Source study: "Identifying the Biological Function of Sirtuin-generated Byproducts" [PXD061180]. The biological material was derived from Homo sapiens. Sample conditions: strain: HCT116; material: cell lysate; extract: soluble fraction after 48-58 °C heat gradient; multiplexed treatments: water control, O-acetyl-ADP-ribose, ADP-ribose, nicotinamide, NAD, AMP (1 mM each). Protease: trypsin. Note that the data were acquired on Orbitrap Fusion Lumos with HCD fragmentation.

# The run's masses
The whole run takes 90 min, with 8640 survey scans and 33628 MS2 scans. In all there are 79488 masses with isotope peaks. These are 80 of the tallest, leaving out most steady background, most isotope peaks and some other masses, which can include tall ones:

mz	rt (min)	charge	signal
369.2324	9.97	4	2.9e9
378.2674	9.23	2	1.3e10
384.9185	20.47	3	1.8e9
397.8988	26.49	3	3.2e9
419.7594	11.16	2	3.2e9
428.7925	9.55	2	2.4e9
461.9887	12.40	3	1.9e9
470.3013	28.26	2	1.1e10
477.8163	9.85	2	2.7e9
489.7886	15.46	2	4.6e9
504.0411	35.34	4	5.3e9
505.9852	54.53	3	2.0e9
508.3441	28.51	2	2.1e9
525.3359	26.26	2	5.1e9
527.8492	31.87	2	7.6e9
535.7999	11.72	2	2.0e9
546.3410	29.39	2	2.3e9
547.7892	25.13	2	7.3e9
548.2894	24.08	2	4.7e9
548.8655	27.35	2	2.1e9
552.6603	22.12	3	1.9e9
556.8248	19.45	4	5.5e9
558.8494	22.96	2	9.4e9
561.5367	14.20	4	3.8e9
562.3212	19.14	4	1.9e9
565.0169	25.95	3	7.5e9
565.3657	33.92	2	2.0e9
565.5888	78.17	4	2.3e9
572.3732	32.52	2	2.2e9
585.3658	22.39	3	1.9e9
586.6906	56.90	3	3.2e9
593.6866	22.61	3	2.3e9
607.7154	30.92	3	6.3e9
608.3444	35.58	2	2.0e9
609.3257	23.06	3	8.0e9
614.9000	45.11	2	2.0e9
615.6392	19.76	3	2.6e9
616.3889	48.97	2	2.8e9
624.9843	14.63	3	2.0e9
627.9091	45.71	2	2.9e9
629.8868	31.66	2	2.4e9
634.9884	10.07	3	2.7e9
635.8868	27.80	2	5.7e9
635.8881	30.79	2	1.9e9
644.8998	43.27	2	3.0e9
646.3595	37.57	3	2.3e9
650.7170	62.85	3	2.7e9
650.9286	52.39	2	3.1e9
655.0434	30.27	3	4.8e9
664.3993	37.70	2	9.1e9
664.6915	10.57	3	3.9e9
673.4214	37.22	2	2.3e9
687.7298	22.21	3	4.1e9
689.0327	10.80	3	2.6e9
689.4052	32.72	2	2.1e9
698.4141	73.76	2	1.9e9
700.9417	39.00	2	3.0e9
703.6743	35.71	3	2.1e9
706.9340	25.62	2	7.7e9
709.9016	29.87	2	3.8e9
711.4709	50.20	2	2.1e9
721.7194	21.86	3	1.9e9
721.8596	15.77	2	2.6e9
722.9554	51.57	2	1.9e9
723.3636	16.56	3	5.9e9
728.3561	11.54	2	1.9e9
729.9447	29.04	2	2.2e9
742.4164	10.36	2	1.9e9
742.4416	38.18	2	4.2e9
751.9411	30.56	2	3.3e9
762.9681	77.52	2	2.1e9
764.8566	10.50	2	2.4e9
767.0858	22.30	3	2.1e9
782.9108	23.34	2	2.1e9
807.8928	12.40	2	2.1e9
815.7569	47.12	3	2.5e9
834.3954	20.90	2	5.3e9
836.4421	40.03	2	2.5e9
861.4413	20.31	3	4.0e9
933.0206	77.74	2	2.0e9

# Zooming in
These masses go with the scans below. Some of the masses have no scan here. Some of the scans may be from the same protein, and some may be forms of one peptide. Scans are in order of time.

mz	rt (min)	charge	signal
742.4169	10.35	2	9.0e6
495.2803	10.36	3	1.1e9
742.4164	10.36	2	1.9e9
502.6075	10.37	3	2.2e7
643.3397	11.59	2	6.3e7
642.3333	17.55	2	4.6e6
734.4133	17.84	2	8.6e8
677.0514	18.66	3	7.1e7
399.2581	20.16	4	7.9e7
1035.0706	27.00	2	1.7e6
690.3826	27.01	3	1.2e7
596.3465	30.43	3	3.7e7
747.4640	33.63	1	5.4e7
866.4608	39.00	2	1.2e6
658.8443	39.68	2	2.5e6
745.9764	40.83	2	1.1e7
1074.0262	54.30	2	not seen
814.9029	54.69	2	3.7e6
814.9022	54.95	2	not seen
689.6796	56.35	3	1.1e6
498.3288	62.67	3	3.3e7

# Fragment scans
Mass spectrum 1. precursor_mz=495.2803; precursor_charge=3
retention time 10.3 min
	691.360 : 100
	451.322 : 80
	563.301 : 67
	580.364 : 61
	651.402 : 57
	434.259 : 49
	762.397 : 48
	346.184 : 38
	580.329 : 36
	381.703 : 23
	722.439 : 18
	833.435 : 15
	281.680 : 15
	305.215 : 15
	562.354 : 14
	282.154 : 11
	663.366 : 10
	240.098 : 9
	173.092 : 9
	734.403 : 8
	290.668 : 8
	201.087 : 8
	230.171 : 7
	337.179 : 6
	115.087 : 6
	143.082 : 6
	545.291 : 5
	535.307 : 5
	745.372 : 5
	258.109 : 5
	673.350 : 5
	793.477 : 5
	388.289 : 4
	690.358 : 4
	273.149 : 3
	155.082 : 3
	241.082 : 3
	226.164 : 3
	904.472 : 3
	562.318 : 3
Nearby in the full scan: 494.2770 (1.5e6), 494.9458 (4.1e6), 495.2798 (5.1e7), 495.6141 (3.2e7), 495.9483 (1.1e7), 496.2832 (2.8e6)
Fragment annotation: y1 +K[+304.2071] 451.322 | y1 2+ 226.164 | y2 +E 580.364 | y3 +A 651.402 | y4 +A 722.439 | y5 +A 793.477 | b1 +[+304.2071]-E 434.259 | b2 +E 563.301 | b3 +Q 691.360 | b4 +A 762.397 | b5 +A 833.435 | b6 +A 904.472 | y2-H2O 562.354 | y2-H2O 2+ 281.680 | b2-H2O 545.291 | b3-H2O 673.350 | b4-NH3 745.372 | a2 535.307 | a3 663.366 | a4 734.403 | internal AA-CO 115.087 | internal AA 143.082 | internal AE-CO 173.092 | internal AE 201.087 | internal EQ-H2O 240.098 | internal EQ 258.109 | intact tag 305.215
Proposed peptides:
- [+304.2071]-EEQAAAEK[+304.2071] - 99%

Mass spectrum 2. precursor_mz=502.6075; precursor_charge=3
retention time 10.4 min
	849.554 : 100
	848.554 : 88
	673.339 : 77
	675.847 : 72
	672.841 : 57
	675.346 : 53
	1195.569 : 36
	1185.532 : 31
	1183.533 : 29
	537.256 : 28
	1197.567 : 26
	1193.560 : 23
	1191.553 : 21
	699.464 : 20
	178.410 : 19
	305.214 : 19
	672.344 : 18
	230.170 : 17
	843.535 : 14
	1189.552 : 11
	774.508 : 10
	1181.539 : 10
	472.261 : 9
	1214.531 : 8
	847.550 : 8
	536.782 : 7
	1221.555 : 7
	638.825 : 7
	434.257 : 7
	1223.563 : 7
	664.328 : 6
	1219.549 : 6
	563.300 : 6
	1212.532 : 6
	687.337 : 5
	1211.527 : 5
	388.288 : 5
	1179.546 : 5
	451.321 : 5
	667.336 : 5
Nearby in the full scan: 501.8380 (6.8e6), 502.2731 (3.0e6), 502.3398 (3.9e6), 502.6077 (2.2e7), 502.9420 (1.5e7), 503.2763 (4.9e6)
Fragment annotation: nothing assigned
Proposed peptides: unidentified

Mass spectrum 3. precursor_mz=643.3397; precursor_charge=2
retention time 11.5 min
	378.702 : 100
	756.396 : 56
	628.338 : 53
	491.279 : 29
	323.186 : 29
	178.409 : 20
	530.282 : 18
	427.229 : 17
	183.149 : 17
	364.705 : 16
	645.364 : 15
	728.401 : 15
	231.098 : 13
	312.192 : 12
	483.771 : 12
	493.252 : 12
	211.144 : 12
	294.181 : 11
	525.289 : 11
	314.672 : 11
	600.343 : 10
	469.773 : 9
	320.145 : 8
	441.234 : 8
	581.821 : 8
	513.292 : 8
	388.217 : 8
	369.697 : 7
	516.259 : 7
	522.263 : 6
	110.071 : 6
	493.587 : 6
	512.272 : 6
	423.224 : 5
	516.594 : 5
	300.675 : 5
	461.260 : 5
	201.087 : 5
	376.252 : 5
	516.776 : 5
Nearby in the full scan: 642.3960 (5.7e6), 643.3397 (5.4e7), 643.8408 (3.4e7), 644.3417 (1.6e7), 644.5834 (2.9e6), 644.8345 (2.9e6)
Fragment annotation: y3 +TEA 320.145 | y5 +PL 530.282 | b1 +[+304.2071]-A 376.252 | b2 +D 491.279 | b3 +H 628.338 | b4 +Q 756.396 | b4 2+ 378.702 | b5 2+ +P 427.229 | b6 2+ +L 483.771 | y2-H2O 201.087 | y5-H2O 512.272 | b4-H2O 2+ 369.697 | b7-H2O 2+ 525.289 | a3 600.343 | a4 728.401 | internal PL-CO 183.149 | internal PL 211.144 | internal TE 231.098 | internal PLT-H2O 294.181 | internal PLT 312.192 | internal PLTE 441.234 | Imm-H 110.071
Proposed peptides:
- [+304.2071]-ADHQPLTEA - 99%

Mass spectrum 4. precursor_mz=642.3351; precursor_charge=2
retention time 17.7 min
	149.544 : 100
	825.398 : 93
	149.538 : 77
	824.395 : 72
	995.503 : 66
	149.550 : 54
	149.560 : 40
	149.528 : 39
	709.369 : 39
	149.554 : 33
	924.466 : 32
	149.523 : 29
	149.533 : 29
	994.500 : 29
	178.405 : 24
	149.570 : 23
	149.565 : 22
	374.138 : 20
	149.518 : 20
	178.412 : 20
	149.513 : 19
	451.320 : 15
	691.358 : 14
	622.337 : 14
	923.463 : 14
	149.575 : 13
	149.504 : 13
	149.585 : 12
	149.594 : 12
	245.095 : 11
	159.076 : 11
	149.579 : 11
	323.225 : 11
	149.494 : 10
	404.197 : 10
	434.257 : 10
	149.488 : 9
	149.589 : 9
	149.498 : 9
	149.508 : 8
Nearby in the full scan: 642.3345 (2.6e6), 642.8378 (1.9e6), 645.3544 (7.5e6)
Fragment annotation: b1 +[+304.2071]-E 434.257 | b3 +TS 622.337 | b4 +S 709.369 | b5 +D 824.395 | b6 +V 923.463 | b7 +A 994.500 | y2-H2O 159.076 | b4-H2O 691.358
Proposed peptides:
- [+304.2071]-ETSSDVALAS - 99%

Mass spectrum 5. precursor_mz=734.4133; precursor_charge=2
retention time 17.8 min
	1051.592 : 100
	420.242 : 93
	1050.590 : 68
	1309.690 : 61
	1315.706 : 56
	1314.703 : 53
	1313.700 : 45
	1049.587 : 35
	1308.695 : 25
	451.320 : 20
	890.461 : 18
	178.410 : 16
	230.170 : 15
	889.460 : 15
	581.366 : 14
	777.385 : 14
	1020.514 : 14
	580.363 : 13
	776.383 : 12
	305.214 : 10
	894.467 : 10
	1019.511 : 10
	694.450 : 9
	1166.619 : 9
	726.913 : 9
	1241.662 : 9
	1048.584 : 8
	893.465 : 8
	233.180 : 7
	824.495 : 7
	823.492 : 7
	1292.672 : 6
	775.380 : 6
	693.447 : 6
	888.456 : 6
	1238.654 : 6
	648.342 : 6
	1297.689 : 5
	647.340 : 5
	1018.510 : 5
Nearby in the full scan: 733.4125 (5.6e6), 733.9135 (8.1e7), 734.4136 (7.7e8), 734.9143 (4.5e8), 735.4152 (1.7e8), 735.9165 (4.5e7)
Fragment annotation: y1 +K[+304.2071] 451.320 | y2 +E 580.363 | y3 +I 693.447 | y6 +PEE 1048.584 | b1 +[+304.2071]-D 420.242 | b4 +PEE 775.380 | b5 +I 888.456 | intact tag 305.214
Proposed peptides:
- [+304.2071]-DPEEIEK[+304.2071] - 80%
- [+304.2071]-DPEELEK[+304.2071] - 15%
I/L variants: identical fragment masses.

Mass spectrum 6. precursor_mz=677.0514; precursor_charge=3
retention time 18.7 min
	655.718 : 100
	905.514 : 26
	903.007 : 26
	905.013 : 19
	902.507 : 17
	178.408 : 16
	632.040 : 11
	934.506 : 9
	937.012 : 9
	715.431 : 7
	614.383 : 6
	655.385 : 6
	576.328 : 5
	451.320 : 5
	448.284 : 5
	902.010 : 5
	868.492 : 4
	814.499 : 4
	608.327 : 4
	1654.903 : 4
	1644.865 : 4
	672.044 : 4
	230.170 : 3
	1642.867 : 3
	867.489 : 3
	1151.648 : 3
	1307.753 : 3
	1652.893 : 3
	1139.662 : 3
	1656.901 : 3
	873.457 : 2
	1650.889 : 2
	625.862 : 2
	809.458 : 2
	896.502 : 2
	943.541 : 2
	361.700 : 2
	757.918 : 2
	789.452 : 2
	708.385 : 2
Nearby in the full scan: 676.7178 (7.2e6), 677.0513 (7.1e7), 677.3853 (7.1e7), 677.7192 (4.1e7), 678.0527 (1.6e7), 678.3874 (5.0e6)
Fragment annotation: y1 +K[+304.2071] 451.320 | y2 +Y 614.383 | y3 +T 715.431 | y4 +V 814.499 | y5 +E 943.541 | y7 +PV 1139.662 | y9 +PA 1307.753 | y11 2+ +NR 789.452 | b3 2+ +[+304.2071]-M[+15.9949]NR 361.700 | b8 2+ 608.327 | b10 2+ +VT 708.385 | b5-NH3 873.457 | b8-CH4SO 1151.648 | p-CH4SO 3+ 655.718
Proposed peptides:
- [+304.2071]-M[+15.9949]NRPAPVEVTYK[+304.2071] - 90%

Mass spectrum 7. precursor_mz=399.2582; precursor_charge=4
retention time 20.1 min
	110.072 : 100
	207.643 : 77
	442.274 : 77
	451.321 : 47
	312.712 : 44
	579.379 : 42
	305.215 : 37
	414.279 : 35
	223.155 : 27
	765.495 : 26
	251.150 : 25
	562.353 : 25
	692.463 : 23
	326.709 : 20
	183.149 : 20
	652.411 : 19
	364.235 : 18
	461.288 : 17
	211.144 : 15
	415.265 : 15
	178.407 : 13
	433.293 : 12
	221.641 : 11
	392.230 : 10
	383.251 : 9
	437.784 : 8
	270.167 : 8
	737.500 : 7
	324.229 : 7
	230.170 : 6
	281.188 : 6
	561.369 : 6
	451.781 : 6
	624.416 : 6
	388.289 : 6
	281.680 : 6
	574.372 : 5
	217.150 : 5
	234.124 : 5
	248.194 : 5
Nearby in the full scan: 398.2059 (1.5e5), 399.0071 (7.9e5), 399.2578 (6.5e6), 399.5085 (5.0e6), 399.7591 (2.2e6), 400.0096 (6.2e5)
Fragment annotation: y1 +K[+304.2071] 451.321 | y2 +Q 579.379 | y3 +I 692.463 | y4 2+ +H 415.265 | b1 +[+304.2071]-H 442.274 | b1 2+ 221.641 | b2 2+ +P 270.167 | b3 +L 652.411 | b3 2+ 326.709 | b4 +L 765.495 | b4 2+ 383.251 | b5 2+ +H 451.781 | y2-H2O 561.369 | y2-NH3 562.353 | y2-NH3 2+ 281.680 | a1 414.279 | a3 624.416 | a4 737.500 | internal PL-CO 183.149 | internal PL 211.144 | internal LH-CO 223.155 | internal LH 251.150 | internal PLL 324.229 | internal LLH 364.235 | internal PLLH 461.288 | internal PLLHI 574.372 | Imm-H 110.072 | intact tag 305.215
Proposed peptides:
- [+304.2071]-HPLLHIQK[+304.2071] - 99%

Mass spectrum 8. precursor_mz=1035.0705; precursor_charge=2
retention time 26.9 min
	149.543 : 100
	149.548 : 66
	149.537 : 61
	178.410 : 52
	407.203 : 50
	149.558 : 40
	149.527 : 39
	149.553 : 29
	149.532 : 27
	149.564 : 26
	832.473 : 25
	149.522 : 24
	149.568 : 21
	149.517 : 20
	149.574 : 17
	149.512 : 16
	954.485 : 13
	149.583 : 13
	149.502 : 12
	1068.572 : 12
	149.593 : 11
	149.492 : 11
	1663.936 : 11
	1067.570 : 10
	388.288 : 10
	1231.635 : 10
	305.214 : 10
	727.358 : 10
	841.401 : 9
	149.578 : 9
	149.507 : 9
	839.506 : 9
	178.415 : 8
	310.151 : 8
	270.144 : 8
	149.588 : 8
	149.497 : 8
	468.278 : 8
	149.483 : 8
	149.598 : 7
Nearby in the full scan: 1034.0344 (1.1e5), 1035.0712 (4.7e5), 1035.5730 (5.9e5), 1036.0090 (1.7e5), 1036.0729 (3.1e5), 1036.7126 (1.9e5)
Fragment annotation: y3 +PGH 310.151 | y4 +P 407.203 | y5 +K[+304.2071] 839.506 | b1 +[+304.2071]-Y 468.278 | b4 +SGD 727.358 | b5 +N 841.401 | b6 +I 954.485 | b7 +I 1067.570 | intact tag 305.214 | b7 13C 1068.572
Proposed peptides:
- [+304.2071]-YSGDNIIYK[+304.2071]PPGH - 90%

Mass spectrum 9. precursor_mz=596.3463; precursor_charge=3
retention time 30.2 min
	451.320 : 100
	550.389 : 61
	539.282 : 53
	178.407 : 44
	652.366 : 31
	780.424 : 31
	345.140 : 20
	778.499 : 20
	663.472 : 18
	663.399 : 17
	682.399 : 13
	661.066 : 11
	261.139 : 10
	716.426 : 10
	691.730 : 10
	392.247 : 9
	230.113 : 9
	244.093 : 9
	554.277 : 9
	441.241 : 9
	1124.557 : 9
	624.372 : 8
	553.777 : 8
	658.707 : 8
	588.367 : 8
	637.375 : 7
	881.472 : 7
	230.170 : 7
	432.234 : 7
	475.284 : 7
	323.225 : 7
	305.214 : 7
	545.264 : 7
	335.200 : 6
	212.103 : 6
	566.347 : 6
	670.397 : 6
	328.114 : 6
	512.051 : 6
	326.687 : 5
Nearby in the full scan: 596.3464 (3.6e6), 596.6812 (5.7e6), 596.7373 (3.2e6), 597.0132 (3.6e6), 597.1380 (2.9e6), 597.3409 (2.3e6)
Fragment annotation: y1 +K[+304.2071] 451.320 | y2 +V 550.389 | y3 +L 663.472 | y4 +D 778.499 | b1 +[+304.2071]-S 392.247 | b2 +M[+15.9949] 539.282 | b3 +L 652.366 | b4 +Q 780.424 | b5 +T 881.472 | b7 +QD 1124.557 | b2-CH4SO 475.284 | b3-CH4SO 588.367 | b4-CH4SO 716.426 | a3 624.372 | internal QT-H2O 212.103 | internal QT 230.113 | internal QD 244.093 | internal TQD 345.140 | intact tag 305.214
Proposed peptides:
- [+304.2071]-SM[+15.9949]LQTQDLVK[+304.2071] - 99%

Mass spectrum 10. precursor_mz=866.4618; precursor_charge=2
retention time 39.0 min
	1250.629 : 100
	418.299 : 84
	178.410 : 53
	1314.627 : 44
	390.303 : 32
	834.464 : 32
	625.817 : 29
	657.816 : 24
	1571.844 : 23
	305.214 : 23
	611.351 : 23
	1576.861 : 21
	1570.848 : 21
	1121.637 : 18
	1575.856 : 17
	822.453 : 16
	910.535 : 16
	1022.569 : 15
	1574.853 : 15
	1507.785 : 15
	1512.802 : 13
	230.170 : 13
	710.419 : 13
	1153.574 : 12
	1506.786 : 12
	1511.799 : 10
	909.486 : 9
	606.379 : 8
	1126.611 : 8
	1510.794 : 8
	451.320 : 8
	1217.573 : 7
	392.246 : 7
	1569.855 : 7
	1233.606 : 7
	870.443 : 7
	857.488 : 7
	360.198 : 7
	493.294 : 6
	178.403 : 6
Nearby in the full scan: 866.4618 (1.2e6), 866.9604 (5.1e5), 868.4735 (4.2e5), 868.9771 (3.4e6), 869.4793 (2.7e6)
Fragment annotation: y10 1217.573 | y11 +P 1314.627 | y11 2+ 657.816 | b1 +[+304.2071]-L 418.299 | y8-CH4SO 870.443 | y10-CH4SO 1153.574 | y11-CH4SO 1250.629 | y11-CH4SO 2+ 625.817 | a1 390.303 | p-CH4SO 2+ 834.464 | intact tag 305.214
Proposed peptides:
- [+304.2071]-LPPWASPQTM[+15.9949]QR - 60%
- anything else - 40%
Likely co-fragmented peptide: [+304.2071]-STLTDSLVC[+57.0215]K[+304.2071], 2+, precursor 866.49. Ions: y1 451.320 | b2 493.294 | b3 606.379 | y2 611.351 | y3 710.419 | b5 822.453 | b6 909.486 | y5 910.535 | b7 1022.569 | b8 1121.637 | y7 1126.611

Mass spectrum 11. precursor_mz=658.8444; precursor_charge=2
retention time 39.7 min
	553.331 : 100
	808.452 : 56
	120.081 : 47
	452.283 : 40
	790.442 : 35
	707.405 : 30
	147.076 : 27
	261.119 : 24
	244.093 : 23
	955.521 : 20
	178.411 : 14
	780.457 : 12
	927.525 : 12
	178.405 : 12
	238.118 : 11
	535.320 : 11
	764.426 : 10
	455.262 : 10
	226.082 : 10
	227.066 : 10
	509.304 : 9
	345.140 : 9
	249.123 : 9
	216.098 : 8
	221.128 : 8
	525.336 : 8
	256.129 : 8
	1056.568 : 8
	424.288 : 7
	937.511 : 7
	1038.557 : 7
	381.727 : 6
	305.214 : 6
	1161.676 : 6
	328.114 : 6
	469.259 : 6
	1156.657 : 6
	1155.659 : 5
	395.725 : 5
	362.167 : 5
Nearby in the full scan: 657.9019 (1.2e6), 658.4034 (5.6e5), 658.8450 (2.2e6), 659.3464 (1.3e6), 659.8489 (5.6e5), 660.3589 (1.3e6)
Fragment annotation: y1 +Q 147.076 | y2 +N 261.119 | y3 +T 362.167 | b1 +[+304.2071]-F 452.283 | b2 +T 553.331 | b4 +PG 707.405 | b5 +T 808.452 | b6 +F 955.521 | b7 +T 1056.568 | y2-NH3 244.093 | y3-NH3 345.140 | b2-H2O 535.320 | b5-H2O 790.442 | b6-H2O 937.511 | b7-H2O 1038.557 | a1 424.288 | a2 525.336 | a5 780.457 | a6 927.525 | internal TN 216.098 | internal TF-CO 221.128 | internal TPG-H2O 238.118 | internal TF 249.123 | internal TPG 256.129 | Imm-F 120.081 | intact tag 305.214
Proposed peptides:
- [+304.2071]-FTPGTFTNQ - 99%

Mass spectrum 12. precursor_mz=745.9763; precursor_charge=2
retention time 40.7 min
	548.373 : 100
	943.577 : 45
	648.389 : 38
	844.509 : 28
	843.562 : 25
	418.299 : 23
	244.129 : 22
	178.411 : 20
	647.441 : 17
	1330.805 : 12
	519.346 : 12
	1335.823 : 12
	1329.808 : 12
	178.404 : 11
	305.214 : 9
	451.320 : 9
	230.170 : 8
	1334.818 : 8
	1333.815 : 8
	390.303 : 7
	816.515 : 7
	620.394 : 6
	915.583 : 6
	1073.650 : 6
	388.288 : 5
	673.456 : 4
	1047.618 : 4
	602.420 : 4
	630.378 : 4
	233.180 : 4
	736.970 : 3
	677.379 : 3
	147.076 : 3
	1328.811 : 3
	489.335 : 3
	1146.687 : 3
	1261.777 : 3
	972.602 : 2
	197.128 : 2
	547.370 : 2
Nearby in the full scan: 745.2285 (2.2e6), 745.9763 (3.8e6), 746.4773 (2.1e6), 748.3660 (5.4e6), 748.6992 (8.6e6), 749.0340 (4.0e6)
Fragment annotation: y1 +K[+304.2071] 451.320 | y2 +P 548.373 | y3 +V 647.441 | y5 +PV 843.562 | y6 +E 972.602 | y7 +T 1073.650 | b1 +[+304.2071]-L 418.299 | b2 +T 519.346 | b3 +E 648.389 | b5 +PV 844.509 | b6 +V 943.577 | b3-H2O 630.378 | a1 390.303 | a3 620.394 | a5 816.515 | a6 915.583 | p-H2O 2+ 736.970 | internal PV 197.128 | intact tag 305.214
Proposed peptides:
- [+304.2071]-LTEPVVPK[+304.2071] - 99%

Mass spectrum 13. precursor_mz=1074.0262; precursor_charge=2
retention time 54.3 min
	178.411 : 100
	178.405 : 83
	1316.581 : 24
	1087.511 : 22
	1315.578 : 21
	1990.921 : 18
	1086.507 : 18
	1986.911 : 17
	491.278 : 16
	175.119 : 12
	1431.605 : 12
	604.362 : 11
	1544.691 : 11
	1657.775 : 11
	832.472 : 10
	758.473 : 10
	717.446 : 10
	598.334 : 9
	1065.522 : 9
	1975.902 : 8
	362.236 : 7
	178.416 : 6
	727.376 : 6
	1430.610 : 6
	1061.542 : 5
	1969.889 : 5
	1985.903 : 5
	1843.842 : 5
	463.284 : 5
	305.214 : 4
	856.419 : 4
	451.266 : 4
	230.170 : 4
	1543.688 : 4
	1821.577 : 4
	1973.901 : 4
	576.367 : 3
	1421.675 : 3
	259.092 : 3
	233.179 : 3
Fragment annotation: y1 +R 175.119 | y3 +YL 451.266 | y4 +F 598.334 | y5 +E 727.376 | y6 +E 856.419 | y8 +TE 1086.507 | y10 +ND 1315.578 | y11 +D 1430.610 | y12 +I 1543.688 | b1 +[+304.2071]-G 362.236 | b2 +E 491.278 | b3 +I 604.362 | b4 +I 717.446 | b5 +D 832.472 | b7 +ND 1061.542 | a2 463.284 | a3 576.367 | intact tag 305.214 | y8 13C 1087.511 | y10 13C 1316.581
Proposed peptides:
- [+304.2071]-GEIIDNDTEEEFYLR - 99%

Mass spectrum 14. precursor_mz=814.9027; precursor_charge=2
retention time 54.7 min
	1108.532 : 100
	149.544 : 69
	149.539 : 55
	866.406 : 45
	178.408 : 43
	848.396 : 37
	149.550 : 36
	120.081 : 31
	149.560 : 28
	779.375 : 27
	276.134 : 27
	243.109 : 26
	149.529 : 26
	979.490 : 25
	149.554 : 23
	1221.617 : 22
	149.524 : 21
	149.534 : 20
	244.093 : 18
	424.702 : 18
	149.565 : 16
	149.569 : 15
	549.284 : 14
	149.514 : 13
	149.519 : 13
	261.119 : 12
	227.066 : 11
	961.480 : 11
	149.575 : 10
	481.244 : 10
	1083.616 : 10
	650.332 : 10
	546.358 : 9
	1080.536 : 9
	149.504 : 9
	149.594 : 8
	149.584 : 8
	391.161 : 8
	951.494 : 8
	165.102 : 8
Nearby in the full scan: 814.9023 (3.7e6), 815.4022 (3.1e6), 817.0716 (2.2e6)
Fragment annotation: y2 +QN 261.119 | b2 +[+304.2071]-ED 549.284 | b3 +T 650.332 | b4 +E 779.375 | b5 +S 866.406 | b6 +L 979.490 | b7 +E 1108.532 | b8 +I 1221.617 | y2-H2O 243.109 | y2-NH3 244.093 | y3-NH3 391.161 | b5-H2O 848.396 | b6-H2O 961.480 | a6 951.494 | a7 1080.536 | internal FQ 276.134 | Imm-F 120.081
Proposed peptides:
- [+304.2071]-EDTESLEIFQN - 99%

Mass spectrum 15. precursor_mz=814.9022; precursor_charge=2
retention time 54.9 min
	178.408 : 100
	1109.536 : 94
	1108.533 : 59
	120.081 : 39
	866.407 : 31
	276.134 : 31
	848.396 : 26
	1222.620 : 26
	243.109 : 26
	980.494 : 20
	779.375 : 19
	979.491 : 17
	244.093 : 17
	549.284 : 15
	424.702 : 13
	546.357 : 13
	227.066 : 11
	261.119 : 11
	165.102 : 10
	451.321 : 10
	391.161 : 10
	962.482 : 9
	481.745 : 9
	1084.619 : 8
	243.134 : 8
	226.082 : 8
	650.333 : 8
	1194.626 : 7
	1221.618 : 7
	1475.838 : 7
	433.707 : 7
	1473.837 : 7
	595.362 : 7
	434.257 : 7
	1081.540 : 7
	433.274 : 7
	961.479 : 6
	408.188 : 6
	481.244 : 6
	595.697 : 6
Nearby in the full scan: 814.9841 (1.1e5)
The same precursor as scan 14 and at about the same time. The peaks in common include scan 14's b2, b3, b4, b5, b6, b7, b8 and y2.
Fragment annotation: y2 +QN 261.119 | y3 +F 408.188 | b1 +[+304.2071]-E 434.257 | b2 +D 549.284 | b3 +T 650.333 | b4 +E 779.375 | b5 +S 866.407 | b6 +L 979.491 | b7 +E 1108.533 | b8 +I 1221.618 | y2-H2O 243.109 | y2-NH3 244.093 | y3-NH3 391.161 | b5-H2O 848.396 | b6-H2O 961.479 | Imm-F 120.081 | b6 13C 980.494
Proposed peptides:
- [+304.2071]-EDTESLEIFQN - 99%

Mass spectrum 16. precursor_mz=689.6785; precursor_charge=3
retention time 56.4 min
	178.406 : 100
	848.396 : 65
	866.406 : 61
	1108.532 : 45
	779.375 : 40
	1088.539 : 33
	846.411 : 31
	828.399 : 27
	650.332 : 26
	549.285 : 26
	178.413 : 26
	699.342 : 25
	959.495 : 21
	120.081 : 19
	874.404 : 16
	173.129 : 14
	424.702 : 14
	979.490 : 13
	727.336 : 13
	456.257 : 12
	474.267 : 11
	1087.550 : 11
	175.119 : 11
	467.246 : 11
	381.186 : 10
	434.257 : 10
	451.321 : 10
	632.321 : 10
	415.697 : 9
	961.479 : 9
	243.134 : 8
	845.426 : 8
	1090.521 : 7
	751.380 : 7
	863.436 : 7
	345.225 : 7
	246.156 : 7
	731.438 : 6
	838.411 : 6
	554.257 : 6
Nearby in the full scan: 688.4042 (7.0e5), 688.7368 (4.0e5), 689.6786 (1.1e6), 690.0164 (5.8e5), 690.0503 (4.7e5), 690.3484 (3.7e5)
Relative to scan 14, the neutral mass is about 438.22 Da heavier. Shared peaks include scan 14's b2, b3, b4, b5, b6 and b7. Shifted by that mass: that scan's y2 to 699.342 (y6 here).
Fragment annotation: y1 +R 175.119 | y2 +A 246.156 | y3 +V 345.225 | y4 +E 474.267 | y6 +QN[-17.0265] 699.342 | y7 +F 846.411 | y8 +I 959.495 | y9 +E 1088.539 | b1 +[+304.2071]-E 434.257 | b2 +D 549.285 | b3 +T 650.332 | b4 +E 779.375 | b5 +S 866.406 | b6 +L 979.490 | b7 +E 1108.532 | y4-H2O 456.257 | y5-NH3 554.257 | y7-H2O 828.399 | b3-H2O 632.321 | b5-H2O 848.396 | b6-H2O 961.479 | b7-H2O 1090.521 | a4 751.380 | a5 838.411 | internal LE 243.134 | Imm-F 120.081
Proposed peptides:
- [+304.2071]-EDTESLEIFQN[-17.0265]EVAR - 70%
- anything else - 30%

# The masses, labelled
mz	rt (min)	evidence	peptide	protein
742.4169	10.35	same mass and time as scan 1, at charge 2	[+304.2071]-EEQAAAEK[+304.2071]	RPSA (or a close relative)
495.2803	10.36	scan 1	[+304.2071]-EEQAAAEK[+304.2071]	RPSA (or a close relative)
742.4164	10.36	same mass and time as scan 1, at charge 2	[+304.2071]-EEQAAAEK[+304.2071]	RPSA (or a close relative)
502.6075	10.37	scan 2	no label	-
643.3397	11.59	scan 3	[+304.2071]-ADHQPLTEA	RPSA (or a close relative)
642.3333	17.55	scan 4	[+304.2071]-ETSSDVALAS	DFFA
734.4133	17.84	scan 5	[+304.2071]-DPEEIEK[+304.2071] (I or L uncertain)	RPSA (or a close relative)
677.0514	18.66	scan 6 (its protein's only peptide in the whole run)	[+304.2071]-M[+15.9949]NRPAPVEVTYK[+304.2071]	PTP4A1 (rests on one peptide)
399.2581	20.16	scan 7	[+304.2071]-HPLLHIQK[+304.2071]	ERP44
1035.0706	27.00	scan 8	[+304.2071]-YSGDNIIYK[+304.2071]PPGH	ERP44
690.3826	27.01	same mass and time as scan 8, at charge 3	[+304.2071]-YSGDNIIYK[+304.2071]PPGH	ERP44
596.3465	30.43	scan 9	[+304.2071]-SM[+15.9949]LQTQDLVK[+304.2071]	ECH1
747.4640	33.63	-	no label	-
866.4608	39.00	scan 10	[+304.2071]-LPPWASPQTM[+15.9949]QR (uncertain)	ACP2, if the peptide is right
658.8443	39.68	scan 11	[+304.2071]-FTPGTFTNQ	RPSA (or a close relative)
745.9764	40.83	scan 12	[+304.2071]-LTEPVVPK[+304.2071]	ACP2
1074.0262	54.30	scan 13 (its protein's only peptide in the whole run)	[+304.2071]-GEIIDNDTEEEFYLR	CTNNBL1 (rests on one peptide)
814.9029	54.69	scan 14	[+304.2071]-EDTESLEIFQN	ERP44
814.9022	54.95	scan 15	[+304.2071]-EDTESLEIFQN	ERP44
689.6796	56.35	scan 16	[+304.2071]-EDTESLEIFQN[-17.0265]EVAR (uncertain)	ERP44, if the peptide is right
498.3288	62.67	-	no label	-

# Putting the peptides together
- Scans 1, 3, 5 and 11: 4 peptides of Small ribosomal subunit protein uS2 (RPSA, P08865). These scans cover residues 103-111, 129-137 and 206-220 of its 295 residues. Each could also come from a close relative.
- Scans 7, 8, 14 and 15: 3 peptides of Endoplasmic reticulum resident protein 44 (ERP44, Q9BS26). These scans cover residues 204-216, 271-281 and 306-313 of its 406 residues. Scan 16 may belong here too.